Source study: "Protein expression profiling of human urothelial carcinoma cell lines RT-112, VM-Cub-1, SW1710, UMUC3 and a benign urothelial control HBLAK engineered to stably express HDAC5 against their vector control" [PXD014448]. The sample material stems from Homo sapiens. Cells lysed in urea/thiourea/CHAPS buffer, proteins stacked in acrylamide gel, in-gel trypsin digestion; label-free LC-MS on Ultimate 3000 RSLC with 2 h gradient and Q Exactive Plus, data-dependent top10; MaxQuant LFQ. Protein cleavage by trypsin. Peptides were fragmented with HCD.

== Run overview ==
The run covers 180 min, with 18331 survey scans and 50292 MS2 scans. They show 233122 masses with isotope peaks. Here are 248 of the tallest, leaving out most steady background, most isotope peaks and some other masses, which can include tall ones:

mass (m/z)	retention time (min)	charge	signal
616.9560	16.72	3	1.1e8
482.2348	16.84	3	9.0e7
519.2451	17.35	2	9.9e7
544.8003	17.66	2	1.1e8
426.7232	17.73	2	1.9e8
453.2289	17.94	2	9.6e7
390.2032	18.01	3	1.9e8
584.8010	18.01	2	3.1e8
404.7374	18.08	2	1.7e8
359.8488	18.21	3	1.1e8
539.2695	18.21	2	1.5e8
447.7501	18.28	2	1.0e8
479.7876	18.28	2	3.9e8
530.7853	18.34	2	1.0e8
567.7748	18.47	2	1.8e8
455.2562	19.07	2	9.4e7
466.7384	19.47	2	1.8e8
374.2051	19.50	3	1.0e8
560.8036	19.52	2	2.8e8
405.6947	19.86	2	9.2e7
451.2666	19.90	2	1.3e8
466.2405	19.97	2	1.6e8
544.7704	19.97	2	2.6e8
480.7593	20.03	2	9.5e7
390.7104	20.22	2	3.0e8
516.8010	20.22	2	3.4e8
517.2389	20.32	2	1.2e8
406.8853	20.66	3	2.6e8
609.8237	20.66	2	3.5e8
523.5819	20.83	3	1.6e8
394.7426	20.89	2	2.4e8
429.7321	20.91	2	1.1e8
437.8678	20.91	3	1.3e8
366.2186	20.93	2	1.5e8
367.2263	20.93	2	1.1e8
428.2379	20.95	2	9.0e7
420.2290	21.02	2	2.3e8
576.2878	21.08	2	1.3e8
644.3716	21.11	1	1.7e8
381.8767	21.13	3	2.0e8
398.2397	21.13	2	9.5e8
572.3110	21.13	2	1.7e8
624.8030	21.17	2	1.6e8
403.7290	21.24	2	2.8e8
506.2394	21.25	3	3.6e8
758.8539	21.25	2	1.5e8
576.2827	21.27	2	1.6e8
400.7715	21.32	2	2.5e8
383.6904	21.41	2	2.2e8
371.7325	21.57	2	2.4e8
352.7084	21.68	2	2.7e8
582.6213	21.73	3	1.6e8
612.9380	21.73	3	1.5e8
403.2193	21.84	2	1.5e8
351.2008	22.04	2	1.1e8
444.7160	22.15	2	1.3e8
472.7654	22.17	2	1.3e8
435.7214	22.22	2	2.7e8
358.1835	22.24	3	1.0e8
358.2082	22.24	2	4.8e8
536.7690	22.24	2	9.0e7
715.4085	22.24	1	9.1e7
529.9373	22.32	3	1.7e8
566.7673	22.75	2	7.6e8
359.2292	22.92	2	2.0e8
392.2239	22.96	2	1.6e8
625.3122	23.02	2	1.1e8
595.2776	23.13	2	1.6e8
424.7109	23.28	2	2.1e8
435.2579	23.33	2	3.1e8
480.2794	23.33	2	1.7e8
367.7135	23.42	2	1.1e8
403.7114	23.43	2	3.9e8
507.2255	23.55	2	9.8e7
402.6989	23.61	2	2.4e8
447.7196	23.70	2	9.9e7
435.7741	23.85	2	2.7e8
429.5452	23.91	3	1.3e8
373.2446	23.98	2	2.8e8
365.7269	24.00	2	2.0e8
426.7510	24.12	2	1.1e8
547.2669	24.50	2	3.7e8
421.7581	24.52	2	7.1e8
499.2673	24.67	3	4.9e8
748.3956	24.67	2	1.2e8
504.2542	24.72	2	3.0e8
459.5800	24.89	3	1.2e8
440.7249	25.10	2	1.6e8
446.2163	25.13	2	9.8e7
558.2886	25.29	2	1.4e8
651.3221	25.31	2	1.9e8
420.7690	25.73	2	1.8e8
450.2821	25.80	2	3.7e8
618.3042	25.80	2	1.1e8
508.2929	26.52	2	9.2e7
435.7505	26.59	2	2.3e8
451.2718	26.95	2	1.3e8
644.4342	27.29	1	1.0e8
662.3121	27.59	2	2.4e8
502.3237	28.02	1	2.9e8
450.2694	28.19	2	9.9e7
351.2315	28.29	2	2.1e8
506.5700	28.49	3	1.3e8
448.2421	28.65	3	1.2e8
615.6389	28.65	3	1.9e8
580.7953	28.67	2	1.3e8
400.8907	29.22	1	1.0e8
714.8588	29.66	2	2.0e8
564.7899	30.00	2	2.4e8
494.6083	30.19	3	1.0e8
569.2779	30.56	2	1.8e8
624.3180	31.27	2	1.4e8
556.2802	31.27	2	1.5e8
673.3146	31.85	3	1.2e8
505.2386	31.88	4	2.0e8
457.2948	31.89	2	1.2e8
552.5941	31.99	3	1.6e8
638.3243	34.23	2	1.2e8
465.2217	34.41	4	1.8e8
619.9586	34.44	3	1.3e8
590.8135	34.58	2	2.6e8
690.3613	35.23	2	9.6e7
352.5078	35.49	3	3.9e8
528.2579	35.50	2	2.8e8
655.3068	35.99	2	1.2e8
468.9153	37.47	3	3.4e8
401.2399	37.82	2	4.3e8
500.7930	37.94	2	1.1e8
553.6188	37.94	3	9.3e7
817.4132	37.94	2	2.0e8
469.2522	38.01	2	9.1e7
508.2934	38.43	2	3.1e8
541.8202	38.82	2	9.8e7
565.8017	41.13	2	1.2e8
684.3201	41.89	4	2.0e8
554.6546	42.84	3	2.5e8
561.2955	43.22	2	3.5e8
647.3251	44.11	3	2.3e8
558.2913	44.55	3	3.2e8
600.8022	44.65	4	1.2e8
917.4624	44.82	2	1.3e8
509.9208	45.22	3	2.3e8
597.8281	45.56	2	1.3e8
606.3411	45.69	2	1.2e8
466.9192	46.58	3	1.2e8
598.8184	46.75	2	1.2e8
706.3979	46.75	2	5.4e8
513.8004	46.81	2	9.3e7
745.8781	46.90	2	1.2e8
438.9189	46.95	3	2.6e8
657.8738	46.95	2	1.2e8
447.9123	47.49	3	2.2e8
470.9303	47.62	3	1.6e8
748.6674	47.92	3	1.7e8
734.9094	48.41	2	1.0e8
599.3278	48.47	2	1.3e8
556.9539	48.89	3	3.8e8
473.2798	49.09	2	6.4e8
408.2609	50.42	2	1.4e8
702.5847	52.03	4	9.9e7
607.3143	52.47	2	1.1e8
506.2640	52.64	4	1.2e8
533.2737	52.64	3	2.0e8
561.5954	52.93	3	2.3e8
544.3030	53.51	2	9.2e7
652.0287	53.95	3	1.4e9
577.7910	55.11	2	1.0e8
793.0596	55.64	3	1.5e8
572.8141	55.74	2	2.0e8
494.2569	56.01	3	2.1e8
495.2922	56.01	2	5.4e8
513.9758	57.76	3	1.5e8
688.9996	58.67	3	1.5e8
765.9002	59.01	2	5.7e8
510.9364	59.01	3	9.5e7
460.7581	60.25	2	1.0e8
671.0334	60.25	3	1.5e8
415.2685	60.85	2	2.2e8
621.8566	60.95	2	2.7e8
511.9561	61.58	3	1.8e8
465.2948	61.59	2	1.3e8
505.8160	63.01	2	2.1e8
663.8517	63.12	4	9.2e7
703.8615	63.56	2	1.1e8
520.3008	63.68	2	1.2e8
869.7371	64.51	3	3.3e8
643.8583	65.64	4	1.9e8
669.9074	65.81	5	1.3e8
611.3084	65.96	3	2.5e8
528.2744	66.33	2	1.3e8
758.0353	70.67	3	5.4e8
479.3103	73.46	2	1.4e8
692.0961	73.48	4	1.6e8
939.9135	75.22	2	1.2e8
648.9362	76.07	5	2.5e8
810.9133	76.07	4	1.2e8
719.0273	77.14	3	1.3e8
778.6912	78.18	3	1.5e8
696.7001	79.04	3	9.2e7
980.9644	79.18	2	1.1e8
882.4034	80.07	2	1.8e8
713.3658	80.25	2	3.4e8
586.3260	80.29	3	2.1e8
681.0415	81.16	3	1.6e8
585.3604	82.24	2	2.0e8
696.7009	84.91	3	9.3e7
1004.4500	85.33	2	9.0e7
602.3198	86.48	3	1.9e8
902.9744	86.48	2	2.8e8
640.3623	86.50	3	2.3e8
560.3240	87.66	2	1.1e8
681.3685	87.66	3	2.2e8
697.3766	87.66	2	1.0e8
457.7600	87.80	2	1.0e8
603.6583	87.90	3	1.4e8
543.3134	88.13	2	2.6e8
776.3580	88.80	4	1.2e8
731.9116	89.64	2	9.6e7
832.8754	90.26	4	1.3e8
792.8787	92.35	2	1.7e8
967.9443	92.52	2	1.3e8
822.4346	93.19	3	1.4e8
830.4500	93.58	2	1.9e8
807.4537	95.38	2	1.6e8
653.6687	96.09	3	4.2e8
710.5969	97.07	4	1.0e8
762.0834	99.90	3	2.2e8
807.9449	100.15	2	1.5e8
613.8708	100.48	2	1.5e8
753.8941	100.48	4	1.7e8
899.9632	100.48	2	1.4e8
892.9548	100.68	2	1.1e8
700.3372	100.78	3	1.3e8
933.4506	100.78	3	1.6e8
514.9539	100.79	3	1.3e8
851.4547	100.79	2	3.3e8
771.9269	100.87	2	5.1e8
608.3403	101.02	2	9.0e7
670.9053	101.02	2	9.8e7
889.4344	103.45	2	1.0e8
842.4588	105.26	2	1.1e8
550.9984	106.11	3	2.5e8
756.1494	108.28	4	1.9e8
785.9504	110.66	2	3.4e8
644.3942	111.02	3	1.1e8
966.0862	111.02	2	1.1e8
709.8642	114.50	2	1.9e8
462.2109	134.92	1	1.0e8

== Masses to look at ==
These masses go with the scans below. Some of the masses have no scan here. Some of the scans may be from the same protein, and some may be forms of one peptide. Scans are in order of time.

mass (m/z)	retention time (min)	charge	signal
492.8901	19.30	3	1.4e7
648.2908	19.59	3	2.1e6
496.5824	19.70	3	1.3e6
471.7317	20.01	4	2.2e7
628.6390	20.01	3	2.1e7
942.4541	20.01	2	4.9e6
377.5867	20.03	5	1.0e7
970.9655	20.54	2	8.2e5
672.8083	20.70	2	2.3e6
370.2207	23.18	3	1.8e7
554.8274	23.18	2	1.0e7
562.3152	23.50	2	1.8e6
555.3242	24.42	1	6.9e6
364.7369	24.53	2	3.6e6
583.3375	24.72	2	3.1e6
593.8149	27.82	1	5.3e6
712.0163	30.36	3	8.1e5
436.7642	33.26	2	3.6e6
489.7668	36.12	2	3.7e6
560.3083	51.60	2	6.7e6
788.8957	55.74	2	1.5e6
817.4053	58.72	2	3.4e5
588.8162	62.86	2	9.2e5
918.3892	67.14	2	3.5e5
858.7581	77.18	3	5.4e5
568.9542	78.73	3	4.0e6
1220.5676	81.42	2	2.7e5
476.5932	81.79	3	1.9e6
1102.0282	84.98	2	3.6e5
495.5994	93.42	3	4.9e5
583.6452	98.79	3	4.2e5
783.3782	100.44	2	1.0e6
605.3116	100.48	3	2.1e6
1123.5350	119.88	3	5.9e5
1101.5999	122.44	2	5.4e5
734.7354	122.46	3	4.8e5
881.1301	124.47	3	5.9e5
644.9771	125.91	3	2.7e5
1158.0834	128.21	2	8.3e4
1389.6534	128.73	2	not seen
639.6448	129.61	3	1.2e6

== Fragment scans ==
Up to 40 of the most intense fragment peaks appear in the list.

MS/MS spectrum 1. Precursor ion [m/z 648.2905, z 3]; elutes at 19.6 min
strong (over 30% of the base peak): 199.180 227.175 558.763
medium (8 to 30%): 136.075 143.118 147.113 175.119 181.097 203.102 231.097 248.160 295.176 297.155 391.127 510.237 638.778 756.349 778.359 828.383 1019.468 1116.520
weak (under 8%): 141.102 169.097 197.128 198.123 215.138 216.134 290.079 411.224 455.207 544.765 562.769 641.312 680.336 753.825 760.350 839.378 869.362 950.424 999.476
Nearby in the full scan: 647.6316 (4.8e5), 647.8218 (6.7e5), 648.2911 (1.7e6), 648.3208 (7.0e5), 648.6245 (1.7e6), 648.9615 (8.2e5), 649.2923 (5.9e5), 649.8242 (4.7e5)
Peak assignments:
m/z 175.119: y1
m/z 1116.520: b11
m/z 558.763: b11 2+
Rank 1: SSSKPSNNAKDEC(cam)SEFR [60%]
Protein: Serine protease inhibitor Kazal-type 5 (SPINK5, Q9NQ38), if the peptide is right

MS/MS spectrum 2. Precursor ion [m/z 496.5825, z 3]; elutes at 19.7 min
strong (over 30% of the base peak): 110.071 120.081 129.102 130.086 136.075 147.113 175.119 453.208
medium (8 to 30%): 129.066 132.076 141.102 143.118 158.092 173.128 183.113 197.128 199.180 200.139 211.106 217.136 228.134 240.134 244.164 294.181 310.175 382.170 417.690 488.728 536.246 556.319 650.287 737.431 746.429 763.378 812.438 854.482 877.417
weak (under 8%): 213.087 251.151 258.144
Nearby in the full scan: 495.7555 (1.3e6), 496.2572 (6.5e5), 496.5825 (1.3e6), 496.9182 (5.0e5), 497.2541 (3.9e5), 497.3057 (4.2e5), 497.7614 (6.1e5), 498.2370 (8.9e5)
Peak assignments:
m/z 175.119: y1
m/z 650.287: y5
m/z 763.378: y6
m/z 877.417: y7
m/z 158.092: y1-NH3
m/z 382.170: b4-H2O
Rank 1: AQAEPINLDSC(cam)LR at M+1 [85%]
Protein: Ubiquitin carboxyl-terminal hydrolase 32 (USP32, Q8NFA0) (or a close relative)

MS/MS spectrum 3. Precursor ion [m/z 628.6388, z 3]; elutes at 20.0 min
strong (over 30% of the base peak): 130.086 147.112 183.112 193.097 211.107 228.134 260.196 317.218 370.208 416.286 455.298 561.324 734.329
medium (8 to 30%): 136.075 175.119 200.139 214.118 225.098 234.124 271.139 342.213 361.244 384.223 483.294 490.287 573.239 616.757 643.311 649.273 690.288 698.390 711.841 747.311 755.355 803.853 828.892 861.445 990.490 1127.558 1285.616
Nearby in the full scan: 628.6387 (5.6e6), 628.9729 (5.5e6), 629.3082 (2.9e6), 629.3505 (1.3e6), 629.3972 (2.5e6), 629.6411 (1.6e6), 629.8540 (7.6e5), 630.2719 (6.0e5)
Peak assignments:
m/z 147.112: y1
m/z 260.196: y2
m/z 361.244: y3
m/z 490.287: y4
m/z 561.324: y5
m/z 698.390: y6
m/z 861.445: y7
m/z 990.490: y8
m/z 1285.616: y11
m/z 643.311: y11 2+
m/z 711.841: y12 2+
m/z 755.355: y13 2+
m/z 828.892: y14 2+
m/z 228.134: b2
m/z 130.086: y1-NH3
m/z 211.107: b2-NH3
m/z 803.853: b14-H2O 2+
m/z 200.139: a2
m/z 225.098: SH internal
m/z 136.075: immonium Y
Rank 1: LNFSHGTHEYHAETIK [99%]
Protein: Pyruvate kinase PKM (PKM, P14618)

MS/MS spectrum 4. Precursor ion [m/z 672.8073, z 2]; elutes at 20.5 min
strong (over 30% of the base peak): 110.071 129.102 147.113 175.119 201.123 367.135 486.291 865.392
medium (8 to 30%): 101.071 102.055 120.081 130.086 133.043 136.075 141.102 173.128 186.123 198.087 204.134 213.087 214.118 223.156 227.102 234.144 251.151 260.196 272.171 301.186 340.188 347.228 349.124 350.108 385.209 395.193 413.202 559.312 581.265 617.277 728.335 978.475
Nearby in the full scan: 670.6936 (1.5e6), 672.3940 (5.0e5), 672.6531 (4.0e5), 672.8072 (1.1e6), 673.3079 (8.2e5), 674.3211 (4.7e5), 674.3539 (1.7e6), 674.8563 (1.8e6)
Peak assignments:
m/z 175.119: y1
m/z 581.265: y4
m/z 728.335: y5
m/z 865.392: y6
m/z 978.475: y7
m/z 367.135: b3
m/z 617.277: b5
m/z 349.124: b3-H2O
m/z 350.108: b3-NH3
m/z 223.156: HL-CO internal
m/z 251.151: HL internal
m/z 101.071: immonium Q
m/z 110.071: immonium H
m/z 120.081: immonium F
m/z 136.075: immonium Y
Rank 1: DNHLHFYQDR [99%]
Protein: Actin filament-associated protein 1-like 2 (AFAP1L2, Q8N4X5)

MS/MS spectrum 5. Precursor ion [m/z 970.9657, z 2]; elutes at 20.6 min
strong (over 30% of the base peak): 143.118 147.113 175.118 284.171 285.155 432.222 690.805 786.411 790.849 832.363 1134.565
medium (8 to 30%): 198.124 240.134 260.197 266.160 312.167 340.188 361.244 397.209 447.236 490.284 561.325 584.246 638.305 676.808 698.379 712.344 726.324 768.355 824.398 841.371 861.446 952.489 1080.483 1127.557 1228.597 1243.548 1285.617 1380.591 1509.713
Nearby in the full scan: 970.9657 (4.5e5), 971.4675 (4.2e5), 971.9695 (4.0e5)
Relative to scan 3, this peptide measures about 57.02 Da heavier. Recurring here: scan 3's y1, y2, y3, y4, y5, y6, y7 and y11. Shifted by that mass: that scan's b2 to 285.155.
Peak assignments:
m/z 147.113: y1
m/z 260.197: y2
m/z 361.244: y3
m/z 490.284: y4
m/z 561.325: y5
m/z 698.379: y6
m/z 861.446: y7
m/z 1127.557: y9
m/z 1228.597: y10
m/z 1285.617: y11
m/z 1509.713: y13
m/z 285.155: b2
m/z 432.222: b3
m/z 1080.483: b9
m/z 1243.548: b10
m/z 1380.591: b11
m/z 690.805: b11 2+
m/z 726.324: b12 2+
m/z 790.849: b13 2+
m/z 841.371: b14 2+
m/z 638.305: b5-H2O
m/z 832.363: b14-H2O 2+
m/z 143.118: a1
Rank 1: (cam)-LNFSHGTHEYHAETIK [75%]
Protein: Pyruvate kinase PKM (PKM, P14618), if the peptide is right

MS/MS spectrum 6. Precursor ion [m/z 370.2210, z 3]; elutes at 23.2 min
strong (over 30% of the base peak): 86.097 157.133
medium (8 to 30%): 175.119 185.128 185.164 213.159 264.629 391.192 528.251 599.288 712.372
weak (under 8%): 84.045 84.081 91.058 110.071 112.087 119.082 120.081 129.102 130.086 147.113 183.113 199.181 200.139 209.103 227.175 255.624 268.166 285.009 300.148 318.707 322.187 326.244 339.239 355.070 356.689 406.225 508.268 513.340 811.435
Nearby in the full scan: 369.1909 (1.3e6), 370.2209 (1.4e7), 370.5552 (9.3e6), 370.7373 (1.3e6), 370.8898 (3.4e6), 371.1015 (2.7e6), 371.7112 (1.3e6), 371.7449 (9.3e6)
Peak assignments:
m/z 175.119: y1
m/z 391.192: y3
m/z 528.251: y4
m/z 264.629: y4 2+
m/z 599.288: y5
m/z 300.148: y5 2+
m/z 712.372: y6
m/z 356.689: y6 2+
m/z 811.435: y7
m/z 406.225: y7 2+
m/z 185.128: b2
m/z 255.624: y4-H2O 2+
m/z 157.133: a2
m/z 185.164: IV-CO internal
m/z 199.181: LI-CO internal
m/z 209.103: AH internal
m/z 213.159: IV internal
m/z 227.175: LI internal
m/z 322.187: LAH internal
m/z 326.244: LIV internal
m/z 84.045: immonium E-H2O
m/z 86.097: immonium L/I
m/z 110.071: immonium H
m/z 112.087: immonium R-NH3
Rank 1: ALIVLAHSER [99%]
Protein: NAD(P)H dehydrogenase [quinone] 1 (NQO1, P15559)

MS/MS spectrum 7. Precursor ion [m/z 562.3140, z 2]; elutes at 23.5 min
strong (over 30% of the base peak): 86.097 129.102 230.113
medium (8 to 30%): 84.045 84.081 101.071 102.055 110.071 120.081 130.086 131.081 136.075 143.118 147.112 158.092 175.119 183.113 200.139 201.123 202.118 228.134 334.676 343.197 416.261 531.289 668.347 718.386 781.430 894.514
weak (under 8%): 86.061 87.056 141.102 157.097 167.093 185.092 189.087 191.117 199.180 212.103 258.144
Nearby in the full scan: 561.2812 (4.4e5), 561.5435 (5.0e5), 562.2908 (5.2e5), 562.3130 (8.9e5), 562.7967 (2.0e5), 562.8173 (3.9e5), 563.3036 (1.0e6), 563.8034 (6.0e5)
Peak assignments:
m/z 175.119: y1
m/z 416.261: y4
m/z 531.289: y5
m/z 668.347: y6
m/z 334.676: y6 2+
m/z 781.430: y7
m/z 894.514: y8
m/z 230.113: b2
m/z 343.197: b3
m/z 158.092: y1-NH3
m/z 212.103: b2-H2O
m/z 131.081: a1
m/z 202.118: a2
m/z 86.097: immonium L/I
m/z 110.071: immonium H
Rank 1: (cam)-TALIHDGLAR [55%]
Protein: Small ribosomal subunit protein eS12 (RPS12, P25398), if the peptide is right

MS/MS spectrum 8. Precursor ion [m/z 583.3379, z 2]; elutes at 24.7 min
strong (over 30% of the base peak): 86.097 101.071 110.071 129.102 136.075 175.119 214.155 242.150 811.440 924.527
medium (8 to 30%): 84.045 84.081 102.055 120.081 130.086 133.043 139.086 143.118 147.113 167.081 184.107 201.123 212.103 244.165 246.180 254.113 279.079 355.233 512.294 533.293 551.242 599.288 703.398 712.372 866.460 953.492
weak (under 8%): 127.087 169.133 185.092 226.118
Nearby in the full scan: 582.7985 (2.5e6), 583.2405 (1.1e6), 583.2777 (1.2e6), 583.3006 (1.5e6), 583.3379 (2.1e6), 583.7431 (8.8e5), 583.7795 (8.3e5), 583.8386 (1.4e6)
Compared with scan 6, this peptide measures about 57.02 Da heavier. Shared peaks include scan 6's y1, y5, y6 and y7. Shifted by that mass: scan 6's b2 to 242.150.
Peak assignments:
m/z 175.119: y1
m/z 599.288: y5
m/z 712.372: y6
m/z 811.440: y7
m/z 924.527: y8
m/z 242.150: b2
m/z 355.233: b3
m/z 101.071: a1
m/z 214.155: a2
m/z 84.045: immonium E-H2O
m/z 86.097: immonium L/I
m/z 102.055: immonium E
m/z 110.071: immonium H
Rank 1: (cam)-ALIVLAHSER [60%]
Protein: NAD(P)H dehydrogenase [quinone] 1 (NQO1, P15559), if the peptide is right

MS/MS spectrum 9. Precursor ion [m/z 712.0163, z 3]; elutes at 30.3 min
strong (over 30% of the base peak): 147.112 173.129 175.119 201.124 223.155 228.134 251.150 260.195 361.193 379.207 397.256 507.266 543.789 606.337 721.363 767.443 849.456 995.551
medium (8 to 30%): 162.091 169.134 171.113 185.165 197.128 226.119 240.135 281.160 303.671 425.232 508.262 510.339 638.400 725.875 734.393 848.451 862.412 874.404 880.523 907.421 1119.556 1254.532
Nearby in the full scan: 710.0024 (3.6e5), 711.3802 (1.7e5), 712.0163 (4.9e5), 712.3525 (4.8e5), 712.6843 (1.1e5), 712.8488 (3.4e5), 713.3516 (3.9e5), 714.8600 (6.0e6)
Peak assignments:
m/z 147.112: y1
m/z 260.195: y2
m/z 397.256: y3
m/z 510.339: y4
m/z 638.400: y5
m/z 767.443: y6
m/z 880.523: y7
m/z 995.551: y8
m/z 251.150: b2
m/z 379.207: b3
m/z 507.266: b4
m/z 606.337: b5
m/z 303.671: b5 2+
m/z 721.363: b6
m/z 223.155: a2
m/z 228.134: QV internal
Rank 1: HIQQVDC(cam)SGNDLEQLHIK [99%]
Protein: Nuclear pore complex protein Nup98-Nup96 (NUP98, P52948)

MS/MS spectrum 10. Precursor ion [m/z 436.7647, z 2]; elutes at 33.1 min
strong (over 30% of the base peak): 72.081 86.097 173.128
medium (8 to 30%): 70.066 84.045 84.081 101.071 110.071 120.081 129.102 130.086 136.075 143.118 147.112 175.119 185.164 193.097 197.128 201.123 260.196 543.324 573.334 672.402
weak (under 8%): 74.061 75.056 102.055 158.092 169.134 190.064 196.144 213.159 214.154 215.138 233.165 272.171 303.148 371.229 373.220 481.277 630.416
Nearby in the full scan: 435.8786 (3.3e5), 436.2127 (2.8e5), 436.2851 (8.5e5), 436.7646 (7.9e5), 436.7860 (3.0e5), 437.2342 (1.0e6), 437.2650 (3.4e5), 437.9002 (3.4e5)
Peak assignments:
m/z 175.119: y1
m/z 573.334: y5
m/z 672.402: y6
m/z 201.123: b2
m/z 158.092: y1-NH3
m/z 173.128: a2
m/z 185.164: IV-CO internal
m/z 213.159: IV internal
m/z 72.081: immonium V
m/z 84.045: immonium E-H2O
m/z 86.097: immonium L/I
m/z 102.055: immonium E
Rank 1: SIVGEIVR [90%]
Protein: Condensin complex subunit 1 (NCAPD2, Q15021)

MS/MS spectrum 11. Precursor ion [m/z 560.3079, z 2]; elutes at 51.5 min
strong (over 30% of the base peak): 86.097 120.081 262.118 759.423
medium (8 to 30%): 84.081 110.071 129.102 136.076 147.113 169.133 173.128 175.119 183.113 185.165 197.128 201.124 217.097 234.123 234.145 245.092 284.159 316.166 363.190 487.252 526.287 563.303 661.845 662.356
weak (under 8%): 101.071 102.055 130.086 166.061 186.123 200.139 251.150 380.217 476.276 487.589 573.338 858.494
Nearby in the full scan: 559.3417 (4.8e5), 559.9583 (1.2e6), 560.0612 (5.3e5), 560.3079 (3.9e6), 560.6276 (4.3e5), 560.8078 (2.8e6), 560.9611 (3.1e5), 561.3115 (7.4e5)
Peak assignments:
m/z 147.113: y1
m/z 234.145: y2
m/z 363.190: y3
m/z 476.276: y4
m/z 563.303: y5
m/z 759.423: y7
m/z 380.217: y7 2+
m/z 858.494: y8
m/z 262.118: b2
m/z 129.102: y1-H2O
m/z 130.086: y1-NH3
m/z 245.092: b2-NH3
m/z 234.123: a2
m/z 169.133: VP-CO internal
m/z 173.128: SL-CO internal
m/z 183.113: SL-H2O internal
m/z 197.128: VP internal
m/z 201.124: SL internal
m/z 284.159: PVS internal
m/z 526.287: PVSLE internal
m/z 84.081: immonium K-NH3
m/z 86.097: immonium L/I
m/z 102.055: immonium E
m/z 120.081: immonium F
Rank 1: FNVPVSLESK [99%]
Protein: SAP domain-containing ribonucleoprotein (SARNP, P82979)

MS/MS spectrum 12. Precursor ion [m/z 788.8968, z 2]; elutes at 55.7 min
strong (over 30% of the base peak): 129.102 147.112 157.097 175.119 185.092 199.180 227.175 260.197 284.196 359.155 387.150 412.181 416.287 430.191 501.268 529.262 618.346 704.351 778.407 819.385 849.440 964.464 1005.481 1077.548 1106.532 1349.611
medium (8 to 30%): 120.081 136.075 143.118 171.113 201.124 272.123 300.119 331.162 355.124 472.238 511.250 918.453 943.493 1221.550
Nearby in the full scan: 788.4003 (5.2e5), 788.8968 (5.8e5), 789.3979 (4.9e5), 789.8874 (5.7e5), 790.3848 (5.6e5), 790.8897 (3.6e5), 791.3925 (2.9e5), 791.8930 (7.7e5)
Peak assignments:
m/z 175.119: y1
m/z 778.407: y8
m/z 849.440: y9
m/z 964.464: y10
m/z 1077.548: y11
m/z 185.092: b2
m/z 272.123: b3
m/z 387.150: b4
m/z 157.097: a2
m/z 359.155: a4
m/z 300.119: PSD internal
Rank 1: SPSDLLDASAVSATSR [99%]
Protein: Syntaxin-10 (STX10, O60499)
Further peaks fit a co-eluting peptide: ILGADTSVDLEETGR (2+), giving b2 227.175, b3 284.196, y6 704.351, y7 819.385, y8 918.453, y9 1005.481, y10 1106.532, y11 1221.550, y13 1349.611

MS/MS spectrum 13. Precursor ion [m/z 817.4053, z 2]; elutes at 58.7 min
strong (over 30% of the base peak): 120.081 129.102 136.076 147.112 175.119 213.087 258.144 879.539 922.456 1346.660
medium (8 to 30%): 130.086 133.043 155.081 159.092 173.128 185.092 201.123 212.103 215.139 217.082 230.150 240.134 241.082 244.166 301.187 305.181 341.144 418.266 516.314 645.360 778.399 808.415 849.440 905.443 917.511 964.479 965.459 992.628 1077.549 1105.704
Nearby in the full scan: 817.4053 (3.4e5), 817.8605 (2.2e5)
Peak assignments: nothing assigned
Rank 1: unassigned

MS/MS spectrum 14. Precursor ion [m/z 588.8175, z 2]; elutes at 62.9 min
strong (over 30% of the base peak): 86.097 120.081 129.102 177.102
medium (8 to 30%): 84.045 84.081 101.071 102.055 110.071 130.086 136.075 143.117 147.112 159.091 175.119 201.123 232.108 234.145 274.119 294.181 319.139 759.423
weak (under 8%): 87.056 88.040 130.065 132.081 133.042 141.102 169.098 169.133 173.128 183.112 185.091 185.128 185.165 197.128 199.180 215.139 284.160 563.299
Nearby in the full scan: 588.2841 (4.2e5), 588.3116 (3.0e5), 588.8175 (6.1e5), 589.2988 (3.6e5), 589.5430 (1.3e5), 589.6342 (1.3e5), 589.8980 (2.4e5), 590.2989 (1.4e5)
Relative to scan 11, this peptide measures about 57.02 Da heavier. Shared peaks include that scan's y1, y2, y5 and y7. Shifted by that mass: scan 11's b2 to 319.139.
Peak assignments:
m/z 147.112: y1
m/z 234.145: y2
m/z 563.299: y5
m/z 759.423: y7
m/z 319.139: b2
m/z 129.102: y1-H2O
m/z 130.086: y1-NH3
m/z 177.102: a1
m/z 169.133: VP-CO internal
m/z 173.128: SL-CO internal
m/z 183.112: SL-H2O internal
m/z 197.128: VP internal
m/z 201.123: SL internal
m/z 284.160: PVS internal
m/z 84.045: immonium E-H2O
m/z 84.081: immonium K-NH3
m/z 86.097: immonium L/I
m/z 87.056: immonium N
m/z 102.055: immonium E
m/z 120.081: immonium F
Rank 1: (cam)-FNVPVSLESK [70%]
Protein: SAP domain-containing ribonucleoprotein (SARNP, P82979), if the peptide is right

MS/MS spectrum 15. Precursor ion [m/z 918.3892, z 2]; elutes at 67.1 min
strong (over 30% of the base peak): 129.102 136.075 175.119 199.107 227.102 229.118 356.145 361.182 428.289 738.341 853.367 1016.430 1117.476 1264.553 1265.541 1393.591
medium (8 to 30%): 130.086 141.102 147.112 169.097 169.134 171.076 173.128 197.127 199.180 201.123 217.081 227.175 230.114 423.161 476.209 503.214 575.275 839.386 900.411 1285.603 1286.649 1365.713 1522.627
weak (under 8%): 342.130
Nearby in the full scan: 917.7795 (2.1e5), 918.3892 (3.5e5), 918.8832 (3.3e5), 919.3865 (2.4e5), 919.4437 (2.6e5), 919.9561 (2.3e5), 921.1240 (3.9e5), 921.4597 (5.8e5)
Peak assignments:
m/z 175.119: y1
m/z 361.182: y3
m/z 476.209: y4
m/z 575.275: y5
m/z 738.341: y6
m/z 853.367: y7
m/z 1016.430: y8
m/z 1117.476: y9
m/z 1264.553: y10
m/z 1393.591: y11
m/z 1522.627: y12
m/z 217.081: b2
m/z 199.107: PE-CO internal
m/z 227.102: PE internal
m/z 342.130: DPE internal
m/z 356.145: PEE internal
m/z 503.214: PEEF internal
m/z 136.075: immonium Y
Rank 1: TDPEEFTYDYVDADR [90%]
Protein: Actin filament-associated protein 1-like 2 (AFAP1L2, Q8N4X5)

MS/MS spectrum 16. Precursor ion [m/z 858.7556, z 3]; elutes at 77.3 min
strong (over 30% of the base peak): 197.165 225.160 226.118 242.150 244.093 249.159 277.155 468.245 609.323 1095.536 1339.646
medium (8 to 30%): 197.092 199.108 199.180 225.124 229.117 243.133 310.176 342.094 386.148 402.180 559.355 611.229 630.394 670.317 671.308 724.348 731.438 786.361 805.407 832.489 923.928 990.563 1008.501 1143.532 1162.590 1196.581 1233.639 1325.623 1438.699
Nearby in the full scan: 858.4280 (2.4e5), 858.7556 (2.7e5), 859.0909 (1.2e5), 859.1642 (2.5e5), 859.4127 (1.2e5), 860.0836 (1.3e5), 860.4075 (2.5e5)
Peak assignments:
m/z 731.438: y6
m/z 832.489: y7
m/z 670.317: b12 2+
m/z 1143.532: b20 2+
Rank 1: ESEQELHEGAKTLEC(cam)TMRGVLR at M+1 [60%]
Protein: NFX1-type zinc finger-containing protein 1 (ZNFX1, Q9P2E3), if the peptide is right

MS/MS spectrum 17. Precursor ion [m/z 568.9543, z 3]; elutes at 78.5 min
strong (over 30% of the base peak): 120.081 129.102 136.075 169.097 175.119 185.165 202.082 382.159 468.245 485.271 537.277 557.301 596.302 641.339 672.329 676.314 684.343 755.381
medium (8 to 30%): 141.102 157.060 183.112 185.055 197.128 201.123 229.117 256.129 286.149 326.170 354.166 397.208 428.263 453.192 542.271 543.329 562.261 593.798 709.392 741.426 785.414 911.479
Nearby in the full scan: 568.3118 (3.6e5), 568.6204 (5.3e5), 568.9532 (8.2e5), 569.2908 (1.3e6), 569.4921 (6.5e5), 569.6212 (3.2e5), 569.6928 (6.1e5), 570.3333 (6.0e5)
Peak assignments: nothing assigned
Rank 1: no reliable match

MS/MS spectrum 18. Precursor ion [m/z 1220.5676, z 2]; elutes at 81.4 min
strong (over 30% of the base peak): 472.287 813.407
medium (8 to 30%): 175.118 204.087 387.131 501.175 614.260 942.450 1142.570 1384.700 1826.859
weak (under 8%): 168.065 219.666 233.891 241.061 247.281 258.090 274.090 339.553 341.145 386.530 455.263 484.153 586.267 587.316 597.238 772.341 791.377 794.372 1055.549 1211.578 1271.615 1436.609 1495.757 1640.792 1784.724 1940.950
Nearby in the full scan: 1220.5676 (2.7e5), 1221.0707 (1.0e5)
Peak assignments:
m/z 175.118: y1
m/z 472.287: y4
m/z 587.316: y5
m/z 813.407: y7
m/z 942.450: y8
m/z 1055.549: y9
m/z 1142.570: y10
m/z 1271.615: y11
m/z 1384.700: y12
m/z 1640.792: y14
m/z 1826.859: y16
m/z 258.090: b2
m/z 387.131: b3
m/z 501.175: b4
m/z 614.260: b5
m/z 455.263: y4-NH3
m/z 484.153: b4-NH3
m/z 597.238: b5-NH3
m/z 586.267: a5
m/z 1211.578: parent-H2O 2+
m/z 341.145: PEN internal
Rank 1: C(cam)PENLGEQQLESLEPEDPSLR [99%]
Protein: Actin filament-associated protein 1-like 2 (AFAP1L2, Q8N4X5)

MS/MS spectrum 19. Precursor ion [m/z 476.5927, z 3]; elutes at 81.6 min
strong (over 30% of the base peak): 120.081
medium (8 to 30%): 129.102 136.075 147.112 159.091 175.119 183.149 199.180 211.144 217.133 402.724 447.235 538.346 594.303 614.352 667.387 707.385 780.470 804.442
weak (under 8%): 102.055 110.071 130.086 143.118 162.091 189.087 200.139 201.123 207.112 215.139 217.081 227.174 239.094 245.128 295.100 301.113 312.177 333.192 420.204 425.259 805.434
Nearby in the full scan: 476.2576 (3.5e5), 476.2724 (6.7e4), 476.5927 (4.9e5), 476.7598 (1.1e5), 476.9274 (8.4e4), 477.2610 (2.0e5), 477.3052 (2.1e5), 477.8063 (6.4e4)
Peak assignments:
m/z 175.119: y1
m/z 312.177: y2
m/z 425.259: y3
m/z 538.346: y4
m/z 667.387: y5
m/z 780.470: y6
m/z 207.112: a2
m/z 189.087: SE-CO internal
m/z 199.180: IL-CO internal
m/z 217.081: SE internal
m/z 227.174: IL internal
m/z 301.113: EGN internal
m/z 102.055: immonium E
m/z 110.071: immonium H
m/z 120.081: immonium F
Rank 1: FSEGNILELLHR [99%]
Protein: Condensin complex subunit 3 (NCAPG, Q9BPX3)

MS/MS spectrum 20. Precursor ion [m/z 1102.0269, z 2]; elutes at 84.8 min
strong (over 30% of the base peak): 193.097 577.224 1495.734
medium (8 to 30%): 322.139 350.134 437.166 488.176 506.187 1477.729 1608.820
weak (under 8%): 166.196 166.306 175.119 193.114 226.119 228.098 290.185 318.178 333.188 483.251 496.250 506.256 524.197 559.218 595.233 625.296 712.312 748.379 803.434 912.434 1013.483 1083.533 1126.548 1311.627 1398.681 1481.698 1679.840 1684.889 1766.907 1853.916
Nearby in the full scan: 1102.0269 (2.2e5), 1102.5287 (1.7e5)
Peak assignments:
m/z 175.119: y1
m/z 333.188: y3
m/z 496.250: y4
m/z 625.296: y5
m/z 912.434: y8
m/z 1013.483: y9
m/z 1398.681: y13
m/z 1495.734: y14
m/z 748.379: y14 2+
m/z 1608.820: y15
m/z 1679.840: y16
m/z 1766.907: y17
m/z 1853.916: y18
m/z 350.134: b2
m/z 437.166: b3
m/z 524.197: b4
m/z 595.233: b5
m/z 1477.729: y14-H2O
m/z 506.187: b4-H2O
m/z 577.224: b5-H2O
m/z 193.097: a1
m/z 322.139: a2
m/z 483.251: PSGQL internal
Rank 1: (cam)-YESSALPSGQLTSLSEYASR [70%]
Protein: Heat shock protein 75 kDa, mitochondrial (TRAP1, Q12931), if the peptide is right

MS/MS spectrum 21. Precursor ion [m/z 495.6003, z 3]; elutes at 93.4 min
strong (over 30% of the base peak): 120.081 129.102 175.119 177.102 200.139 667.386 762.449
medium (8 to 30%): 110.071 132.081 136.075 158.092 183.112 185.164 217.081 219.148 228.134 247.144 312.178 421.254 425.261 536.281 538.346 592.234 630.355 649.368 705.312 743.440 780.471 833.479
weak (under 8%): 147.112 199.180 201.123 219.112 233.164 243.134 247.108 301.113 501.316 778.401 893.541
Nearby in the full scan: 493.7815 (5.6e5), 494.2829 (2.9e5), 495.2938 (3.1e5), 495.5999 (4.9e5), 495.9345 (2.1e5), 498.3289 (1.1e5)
Relative to scan 19, this peptide measures about 57.02 Da heavier. Shared peaks include that scan's y1, y2, y3, y4, y5 and y6.
Peak assignments:
m/z 175.119: y1
m/z 312.178: y2
m/z 425.261: y3
m/z 538.346: y4
m/z 667.386: y5
m/z 780.471: y6
m/z 592.234: b5
m/z 705.312: b6
m/z 158.092: y1-NH3
m/z 649.368: y5-H2O
m/z 177.102: a1
m/z 200.139: NI-CO internal
m/z 217.081: SE internal
m/z 228.134: NI internal
m/z 243.134: LE internal
m/z 301.113: EGN internal
m/z 110.071: immonium H
m/z 120.081: immonium F
Rank 1: (cam)-FSEGNILELLHR [70%]
Protein: Condensin complex subunit 3 (NCAPG, Q9BPX3), if the peptide is right

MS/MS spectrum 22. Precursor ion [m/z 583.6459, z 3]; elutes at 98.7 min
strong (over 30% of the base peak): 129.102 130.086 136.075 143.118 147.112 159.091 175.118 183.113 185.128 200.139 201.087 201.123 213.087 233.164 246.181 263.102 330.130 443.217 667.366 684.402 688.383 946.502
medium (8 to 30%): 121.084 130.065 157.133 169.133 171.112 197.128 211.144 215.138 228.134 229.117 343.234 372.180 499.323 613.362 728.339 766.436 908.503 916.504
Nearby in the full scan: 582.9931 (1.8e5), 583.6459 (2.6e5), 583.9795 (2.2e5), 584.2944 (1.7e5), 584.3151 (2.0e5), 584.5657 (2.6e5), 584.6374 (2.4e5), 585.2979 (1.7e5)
Peak assignments:
m/z 175.118: y1
m/z 667.366: y6
m/z 766.436: y7
m/z 908.503: y9
m/z 728.339: b7
Rank 1: (cam)-C(cam)PSIAAAIAAVNALHGR [25%]
Protein: RNA-binding protein 39 (RBM39, Q14498), if the peptide is right

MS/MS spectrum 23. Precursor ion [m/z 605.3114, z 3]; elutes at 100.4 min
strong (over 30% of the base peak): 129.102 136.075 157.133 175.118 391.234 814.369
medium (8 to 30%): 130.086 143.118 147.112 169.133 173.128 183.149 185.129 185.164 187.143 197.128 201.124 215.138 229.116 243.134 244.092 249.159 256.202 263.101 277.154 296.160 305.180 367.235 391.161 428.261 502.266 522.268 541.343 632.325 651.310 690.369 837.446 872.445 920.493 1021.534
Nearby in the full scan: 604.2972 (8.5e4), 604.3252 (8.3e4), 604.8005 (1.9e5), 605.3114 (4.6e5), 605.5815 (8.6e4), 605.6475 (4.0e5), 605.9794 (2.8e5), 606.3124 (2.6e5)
Peak assignments: nothing assigned
Rank 1: no peptide assigned

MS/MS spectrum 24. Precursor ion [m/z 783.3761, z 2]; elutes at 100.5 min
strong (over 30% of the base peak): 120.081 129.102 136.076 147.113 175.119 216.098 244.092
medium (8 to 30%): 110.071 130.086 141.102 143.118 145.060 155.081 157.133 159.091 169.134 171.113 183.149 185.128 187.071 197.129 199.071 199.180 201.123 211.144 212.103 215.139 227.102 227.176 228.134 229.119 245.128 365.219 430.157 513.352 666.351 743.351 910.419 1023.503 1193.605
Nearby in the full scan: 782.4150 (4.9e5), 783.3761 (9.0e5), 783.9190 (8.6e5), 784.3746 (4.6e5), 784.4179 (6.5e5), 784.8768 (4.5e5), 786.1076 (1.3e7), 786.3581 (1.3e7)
Peak assignments:
m/z 175.119: y1
m/z 666.351: y5
m/z 910.419: y7
m/z 1023.503: y8
m/z 1193.605: y10
m/z 244.092: b2
m/z 430.157: b4
m/z 145.060: a1
m/z 216.098: a2
m/z 136.076: immonium Y
Rank 1: (cam)-DAEGILEDLQSYR [60%]
Protein: CYFIP-related Rac1 interactor B (CYRIB, Q9NUQ9), if the peptide is right

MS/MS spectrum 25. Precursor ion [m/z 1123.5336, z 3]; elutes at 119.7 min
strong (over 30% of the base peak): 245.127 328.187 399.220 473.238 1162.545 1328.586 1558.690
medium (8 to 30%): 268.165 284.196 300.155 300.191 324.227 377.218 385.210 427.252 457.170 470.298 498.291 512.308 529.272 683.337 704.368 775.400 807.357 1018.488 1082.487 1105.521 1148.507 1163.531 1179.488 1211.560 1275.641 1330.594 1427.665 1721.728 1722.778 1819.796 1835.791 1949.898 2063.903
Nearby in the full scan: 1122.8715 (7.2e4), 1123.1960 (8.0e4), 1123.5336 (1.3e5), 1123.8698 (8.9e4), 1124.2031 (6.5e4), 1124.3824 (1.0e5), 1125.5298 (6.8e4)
Peak assignments:
m/z 704.368: y7
m/z 775.400: y8
m/z 1018.488: y11
m/z 1105.521: y12
m/z 1162.545: y13
m/z 1275.641: y14
m/z 1179.488: b10
m/z 529.272: y5-NH3
Rank 1: C(cam)LFGNQIC(cam)GEPAILLYDELGSGADASATQAAR [60%]
Protein: Sortilin-related receptor (SORL1, Q92673), if the peptide is right

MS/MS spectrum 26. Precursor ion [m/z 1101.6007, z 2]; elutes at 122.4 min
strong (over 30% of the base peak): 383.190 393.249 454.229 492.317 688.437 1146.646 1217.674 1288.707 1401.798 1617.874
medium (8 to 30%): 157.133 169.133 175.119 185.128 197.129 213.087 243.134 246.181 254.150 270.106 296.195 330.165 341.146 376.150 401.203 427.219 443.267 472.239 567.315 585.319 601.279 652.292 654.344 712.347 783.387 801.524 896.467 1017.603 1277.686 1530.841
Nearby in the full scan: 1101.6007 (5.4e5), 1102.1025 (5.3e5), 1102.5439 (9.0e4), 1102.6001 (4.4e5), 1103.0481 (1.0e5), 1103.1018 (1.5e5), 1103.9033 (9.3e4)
Peak assignments:
m/z 246.181: y2
m/z 393.249: y3
m/z 492.317: y4
m/z 688.437: y6
m/z 801.524: y7
m/z 1017.603: y9
m/z 1146.646: y10
m/z 1217.674: y11
m/z 1288.707: y12
m/z 1401.798: y13
m/z 1530.841: y14
m/z 1617.874: y15
m/z 185.128: b2
m/z 472.239: b5
m/z 585.319: b6
m/z 454.229: b5-H2O
m/z 567.315: b6-H2O
m/z 654.344: b7-H2O
m/z 783.387: b8-H2O
m/z 896.467: b9-H2O
m/z 157.133: a2
m/z 169.133: PV-CO internal
m/z 197.129: PV internal
m/z 243.134: LE internal
m/z 296.195: PVV internal
m/z 330.165: LSE internal
m/z 401.203: LEGT internal
m/z 427.219: TDLP internal
m/z 443.267: PVVF internal
Rank 1: ALEGTLSELAAETDLPVVFVK [99%]
Protein: Thioredoxin reductase 1, cytoplasmic (TXNRD1, Q16881)

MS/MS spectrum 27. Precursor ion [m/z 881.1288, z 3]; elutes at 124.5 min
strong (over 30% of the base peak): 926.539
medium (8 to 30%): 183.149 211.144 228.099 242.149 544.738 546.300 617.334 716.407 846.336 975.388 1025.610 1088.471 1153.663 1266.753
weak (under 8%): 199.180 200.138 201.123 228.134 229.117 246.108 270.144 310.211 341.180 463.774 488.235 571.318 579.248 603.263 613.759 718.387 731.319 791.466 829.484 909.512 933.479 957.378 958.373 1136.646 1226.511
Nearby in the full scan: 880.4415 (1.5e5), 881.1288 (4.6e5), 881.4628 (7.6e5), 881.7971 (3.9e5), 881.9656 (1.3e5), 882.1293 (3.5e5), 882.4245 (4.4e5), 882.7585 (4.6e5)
Peak assignments:
m/z 546.300: y5
m/z 617.334: y6
m/z 716.407: y7
m/z 829.484: y8
m/z 926.539: y9
m/z 463.774: y9 2+
m/z 1025.610: y10
m/z 1153.663: y11
m/z 1266.753: y12
m/z 246.108: b2
m/z 488.235: b4
m/z 603.263: b5
m/z 731.319: b6
m/z 846.336: b7
m/z 975.388: b8
m/z 1088.471: b9
m/z 909.512: y9-NH3
m/z 1136.646: y11-NH3
m/z 228.099: b2-H2O
m/z 341.180: b3-H2O
m/z 957.378: b8-H2O
m/z 958.373: b8-NH3
m/z 183.149: PL-CO internal
m/z 200.138: QV-CO internal
m/z 201.123: SI internal
m/z 211.144: PL internal
m/z 228.134: QV internal
m/z 242.149: LQ internal
m/z 310.211: VPL internal
Rank 1: (cam)-TSIEDQDELSSLLQVPLVAGTVNR [70%]
Protein: Eukaryotic translation initiation factor 6 (EIF6, P56537), if the peptide is right

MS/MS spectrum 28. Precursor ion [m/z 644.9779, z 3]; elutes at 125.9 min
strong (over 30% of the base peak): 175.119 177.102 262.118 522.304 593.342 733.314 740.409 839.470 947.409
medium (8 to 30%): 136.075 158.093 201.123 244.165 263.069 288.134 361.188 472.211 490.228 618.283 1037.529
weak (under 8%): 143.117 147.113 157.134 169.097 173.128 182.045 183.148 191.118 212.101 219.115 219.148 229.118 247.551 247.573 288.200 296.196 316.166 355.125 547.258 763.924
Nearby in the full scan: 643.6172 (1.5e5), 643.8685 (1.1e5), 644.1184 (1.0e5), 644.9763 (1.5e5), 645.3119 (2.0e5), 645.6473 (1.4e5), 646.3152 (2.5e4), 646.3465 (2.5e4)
Peak assignments:
m/z 175.119: y1
m/z 288.200: y2
m/z 522.304: y4
m/z 593.342: y5
m/z 740.409: y6
m/z 839.470: y7
m/z 262.118: b2
m/z 361.188: b3
m/z 490.228: b4
m/z 618.283: b5
m/z 733.314: b6
m/z 947.409: b8
m/z 158.093: y1-NH3
m/z 472.211: b4-H2O
m/z 177.102: a1
m/z 201.123: VE-CO internal
m/z 229.118: VE internal
m/z 263.069: DM(ox) internal
Rank 1: (cam)-FGVEQDVDM(ox)VFASFIR [70%]
Protein: Pyruvate kinase PKM (PKM, P14618), if the peptide is right

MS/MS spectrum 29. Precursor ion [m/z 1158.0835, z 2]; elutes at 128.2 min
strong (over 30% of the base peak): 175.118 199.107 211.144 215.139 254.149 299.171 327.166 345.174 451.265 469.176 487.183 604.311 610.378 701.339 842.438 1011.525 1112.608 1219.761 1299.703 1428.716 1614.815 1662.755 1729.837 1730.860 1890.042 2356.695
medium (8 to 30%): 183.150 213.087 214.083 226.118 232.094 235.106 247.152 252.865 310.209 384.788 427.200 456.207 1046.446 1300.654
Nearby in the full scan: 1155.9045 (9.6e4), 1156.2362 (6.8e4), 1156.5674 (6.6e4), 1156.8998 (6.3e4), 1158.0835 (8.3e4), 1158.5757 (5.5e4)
Peak assignments:
m/z 175.118: y1
m/z 451.265: y3
m/z 842.438: y6
m/z 1299.703: y11
m/z 1428.716: y12
m/z 1614.815: y13
m/z 1729.837: y14
m/z 232.094: b2
m/z 345.174: b3
m/z 701.339: b6
m/z 214.083: b2-H2O
m/z 327.166: b3-H2O
Rank 1: (cam)-SSLIQDWETSGLVYLDYIR [70%]
Protein: Nuclear pore complex protein Nup98-Nup96 (NUP98, P52948), if the peptide is right

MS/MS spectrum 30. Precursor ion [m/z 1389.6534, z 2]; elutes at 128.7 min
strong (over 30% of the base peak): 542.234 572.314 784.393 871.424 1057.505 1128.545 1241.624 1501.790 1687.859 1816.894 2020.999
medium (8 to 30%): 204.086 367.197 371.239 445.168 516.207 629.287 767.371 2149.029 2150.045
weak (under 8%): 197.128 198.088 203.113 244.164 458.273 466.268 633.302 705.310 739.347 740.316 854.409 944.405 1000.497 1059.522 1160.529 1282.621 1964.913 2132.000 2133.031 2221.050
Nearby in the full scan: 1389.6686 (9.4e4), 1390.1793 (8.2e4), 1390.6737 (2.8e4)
Peak assignments:
m/z 371.239: y3
m/z 458.273: y4
m/z 572.314: y5
m/z 784.393: y7
m/z 871.424: y8
m/z 1057.505: y9
m/z 1128.545: y10
m/z 1241.624: y11
m/z 1501.790: y13
m/z 1687.859: y14
m/z 1816.894: y15
m/z 2020.999: y17
m/z 2150.045: y18
m/z 2221.050: y19
m/z 629.287: b6
m/z 767.371: y7-NH3
m/z 854.409: y8-NH3
m/z 2132.000: y18-H2O
m/z 2133.031: y18-NH3
m/z 740.316: b7-H2O
m/z 944.405: b9-H2O
m/z 197.128: PV internal
m/z 445.168: DSQN internal
Rank 1: LDSQNAQ(deam)GFEWLFLAWSPDNSPVR [90%]
Protein: Twinfilin-2 (TWF2, Q6IBS0)

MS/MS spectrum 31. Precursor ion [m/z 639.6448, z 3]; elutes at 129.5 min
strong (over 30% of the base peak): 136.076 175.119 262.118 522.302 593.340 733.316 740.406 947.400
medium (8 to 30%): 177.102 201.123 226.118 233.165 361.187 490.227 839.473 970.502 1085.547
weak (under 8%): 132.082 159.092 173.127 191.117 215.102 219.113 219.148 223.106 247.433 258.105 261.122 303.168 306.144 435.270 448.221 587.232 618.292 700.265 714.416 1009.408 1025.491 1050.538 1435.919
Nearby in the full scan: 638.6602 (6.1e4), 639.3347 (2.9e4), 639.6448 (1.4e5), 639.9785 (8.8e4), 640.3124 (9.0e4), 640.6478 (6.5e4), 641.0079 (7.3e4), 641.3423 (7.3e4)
Peak assignments:
m/z 175.119: y1
m/z 435.270: y3
m/z 522.302: y4
m/z 593.340: y5
m/z 740.406: y6
m/z 839.473: y7
m/z 1085.547: y9
m/z 262.118: b2
m/z 361.187: b3
m/z 490.227: b4
m/z 618.292: b5
m/z 733.316: b6
m/z 947.400: b8
m/z 177.102: a1
m/z 191.117: FA-CO internal
m/z 215.102: DV internal
m/z 219.113: FA internal
m/z 306.144: FAS internal
Rank 1: (cam)-FGVEQDVDMVFASFIR [75%]
Protein: Pyruvate kinase PKM (PKM, P14618), if the peptide is right

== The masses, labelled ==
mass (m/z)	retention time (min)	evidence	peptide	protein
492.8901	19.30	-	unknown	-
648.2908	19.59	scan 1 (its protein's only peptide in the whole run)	SSSKPSNNAKDEC(cam)SEFR (uncertain)	SPINK5, if the peptide is right (rests on one peptide)
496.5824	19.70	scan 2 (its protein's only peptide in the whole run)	AQAEPINLDSC(cam)LR at M+1	USP32 (or a close relative) (rests on one peptide)
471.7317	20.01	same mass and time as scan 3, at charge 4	LNFSHGTHEYHAETIK	PKM
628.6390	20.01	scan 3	LNFSHGTHEYHAETIK	PKM
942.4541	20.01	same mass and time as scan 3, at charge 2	LNFSHGTHEYHAETIK	PKM
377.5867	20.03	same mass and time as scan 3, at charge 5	LNFSHGTHEYHAETIK	PKM
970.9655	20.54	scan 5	(cam)-LNFSHGTHEYHAETIK (uncertain)	PKM, if the peptide is right
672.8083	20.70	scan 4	DNHLHFYQDR	AFAP1L2
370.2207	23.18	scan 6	ALIVLAHSER	NQO1
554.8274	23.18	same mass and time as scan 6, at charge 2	ALIVLAHSER	NQO1
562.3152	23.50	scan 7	(cam)-TALIHDGLAR (uncertain)	RPS12, if the peptide is right
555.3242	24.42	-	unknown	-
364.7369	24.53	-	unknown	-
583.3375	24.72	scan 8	(cam)-ALIVLAHSER (uncertain)	NQO1, if the peptide is right
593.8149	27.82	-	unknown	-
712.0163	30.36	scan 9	HIQQVDC(cam)SGNDLEQLHIK	NUP98
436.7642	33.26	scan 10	SIVGEIVR	NCAPD2
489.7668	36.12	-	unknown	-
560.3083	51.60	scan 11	FNVPVSLESK	SARNP
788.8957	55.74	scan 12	SPSDLLDASAVSATSR	STX10
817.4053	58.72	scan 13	unknown	-
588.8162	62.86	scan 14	(cam)-FNVPVSLESK (uncertain)	SARNP, if the peptide is right
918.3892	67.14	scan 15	TDPEEFTYDYVDADR	AFAP1L2
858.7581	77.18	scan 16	ESEQELHEGAKTLEC(cam)TMRGVLR at M+1 (uncertain)	ZNFX1, if the peptide is right
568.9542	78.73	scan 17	unknown	-
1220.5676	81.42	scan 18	C(cam)PENLGEQQLESLEPEDPSLR	AFAP1L2
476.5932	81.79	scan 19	FSEGNILELLHR	NCAPG
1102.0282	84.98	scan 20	(cam)-YESSALPSGQLTSLSEYASR (uncertain)	TRAP1, if the peptide is right
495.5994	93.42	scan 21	(cam)-FSEGNILELLHR (uncertain)	NCAPG, if the peptide is right
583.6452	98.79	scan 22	(cam)-C(cam)PSIAAAIAAVNALHGR (only a guess)	RBM39, if the peptide is right
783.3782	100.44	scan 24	(cam)-DAEGILEDLQSYR (uncertain)	CYRIB, if the peptide is right
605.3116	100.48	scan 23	unknown	-
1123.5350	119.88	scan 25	C(cam)LFGNQIC(cam)GEPAILLYDELGSGADASATQAAR (uncertain)	SORL1, if the peptide is right
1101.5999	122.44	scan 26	ALEGTLSELAAETDLPVVFVK	TXNRD1
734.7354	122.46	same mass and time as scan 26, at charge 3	ALEGTLSELAAETDLPVVFVK	TXNRD1
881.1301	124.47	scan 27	(cam)-TSIEDQDELSSLLQVPLVAGTVNR (uncertain)	EIF6, if the peptide is right
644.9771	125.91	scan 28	(cam)-FGVEQDVDM(ox)VFASFIR (uncertain)	PKM, if the peptide is right
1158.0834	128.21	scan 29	(cam)-SSLIQDWETSGLVYLDYIR (uncertain)	NUP98, if the peptide is right
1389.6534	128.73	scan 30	LDSQNAQ(deam)GFEWLFLAWSPDNSPVR	TWF2
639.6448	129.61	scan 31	(cam)-FGVEQDVDMVFASFIR (uncertain)	PKM, if the peptide is right

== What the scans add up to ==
- Scans 4, 15 and 18: 3 peptides of Actin filament-associated protein 1-like 2 (AFAP1L2, Q8N4X5). These scans cover residues 377-386, 450-464 and 589-609 of its 818 residues.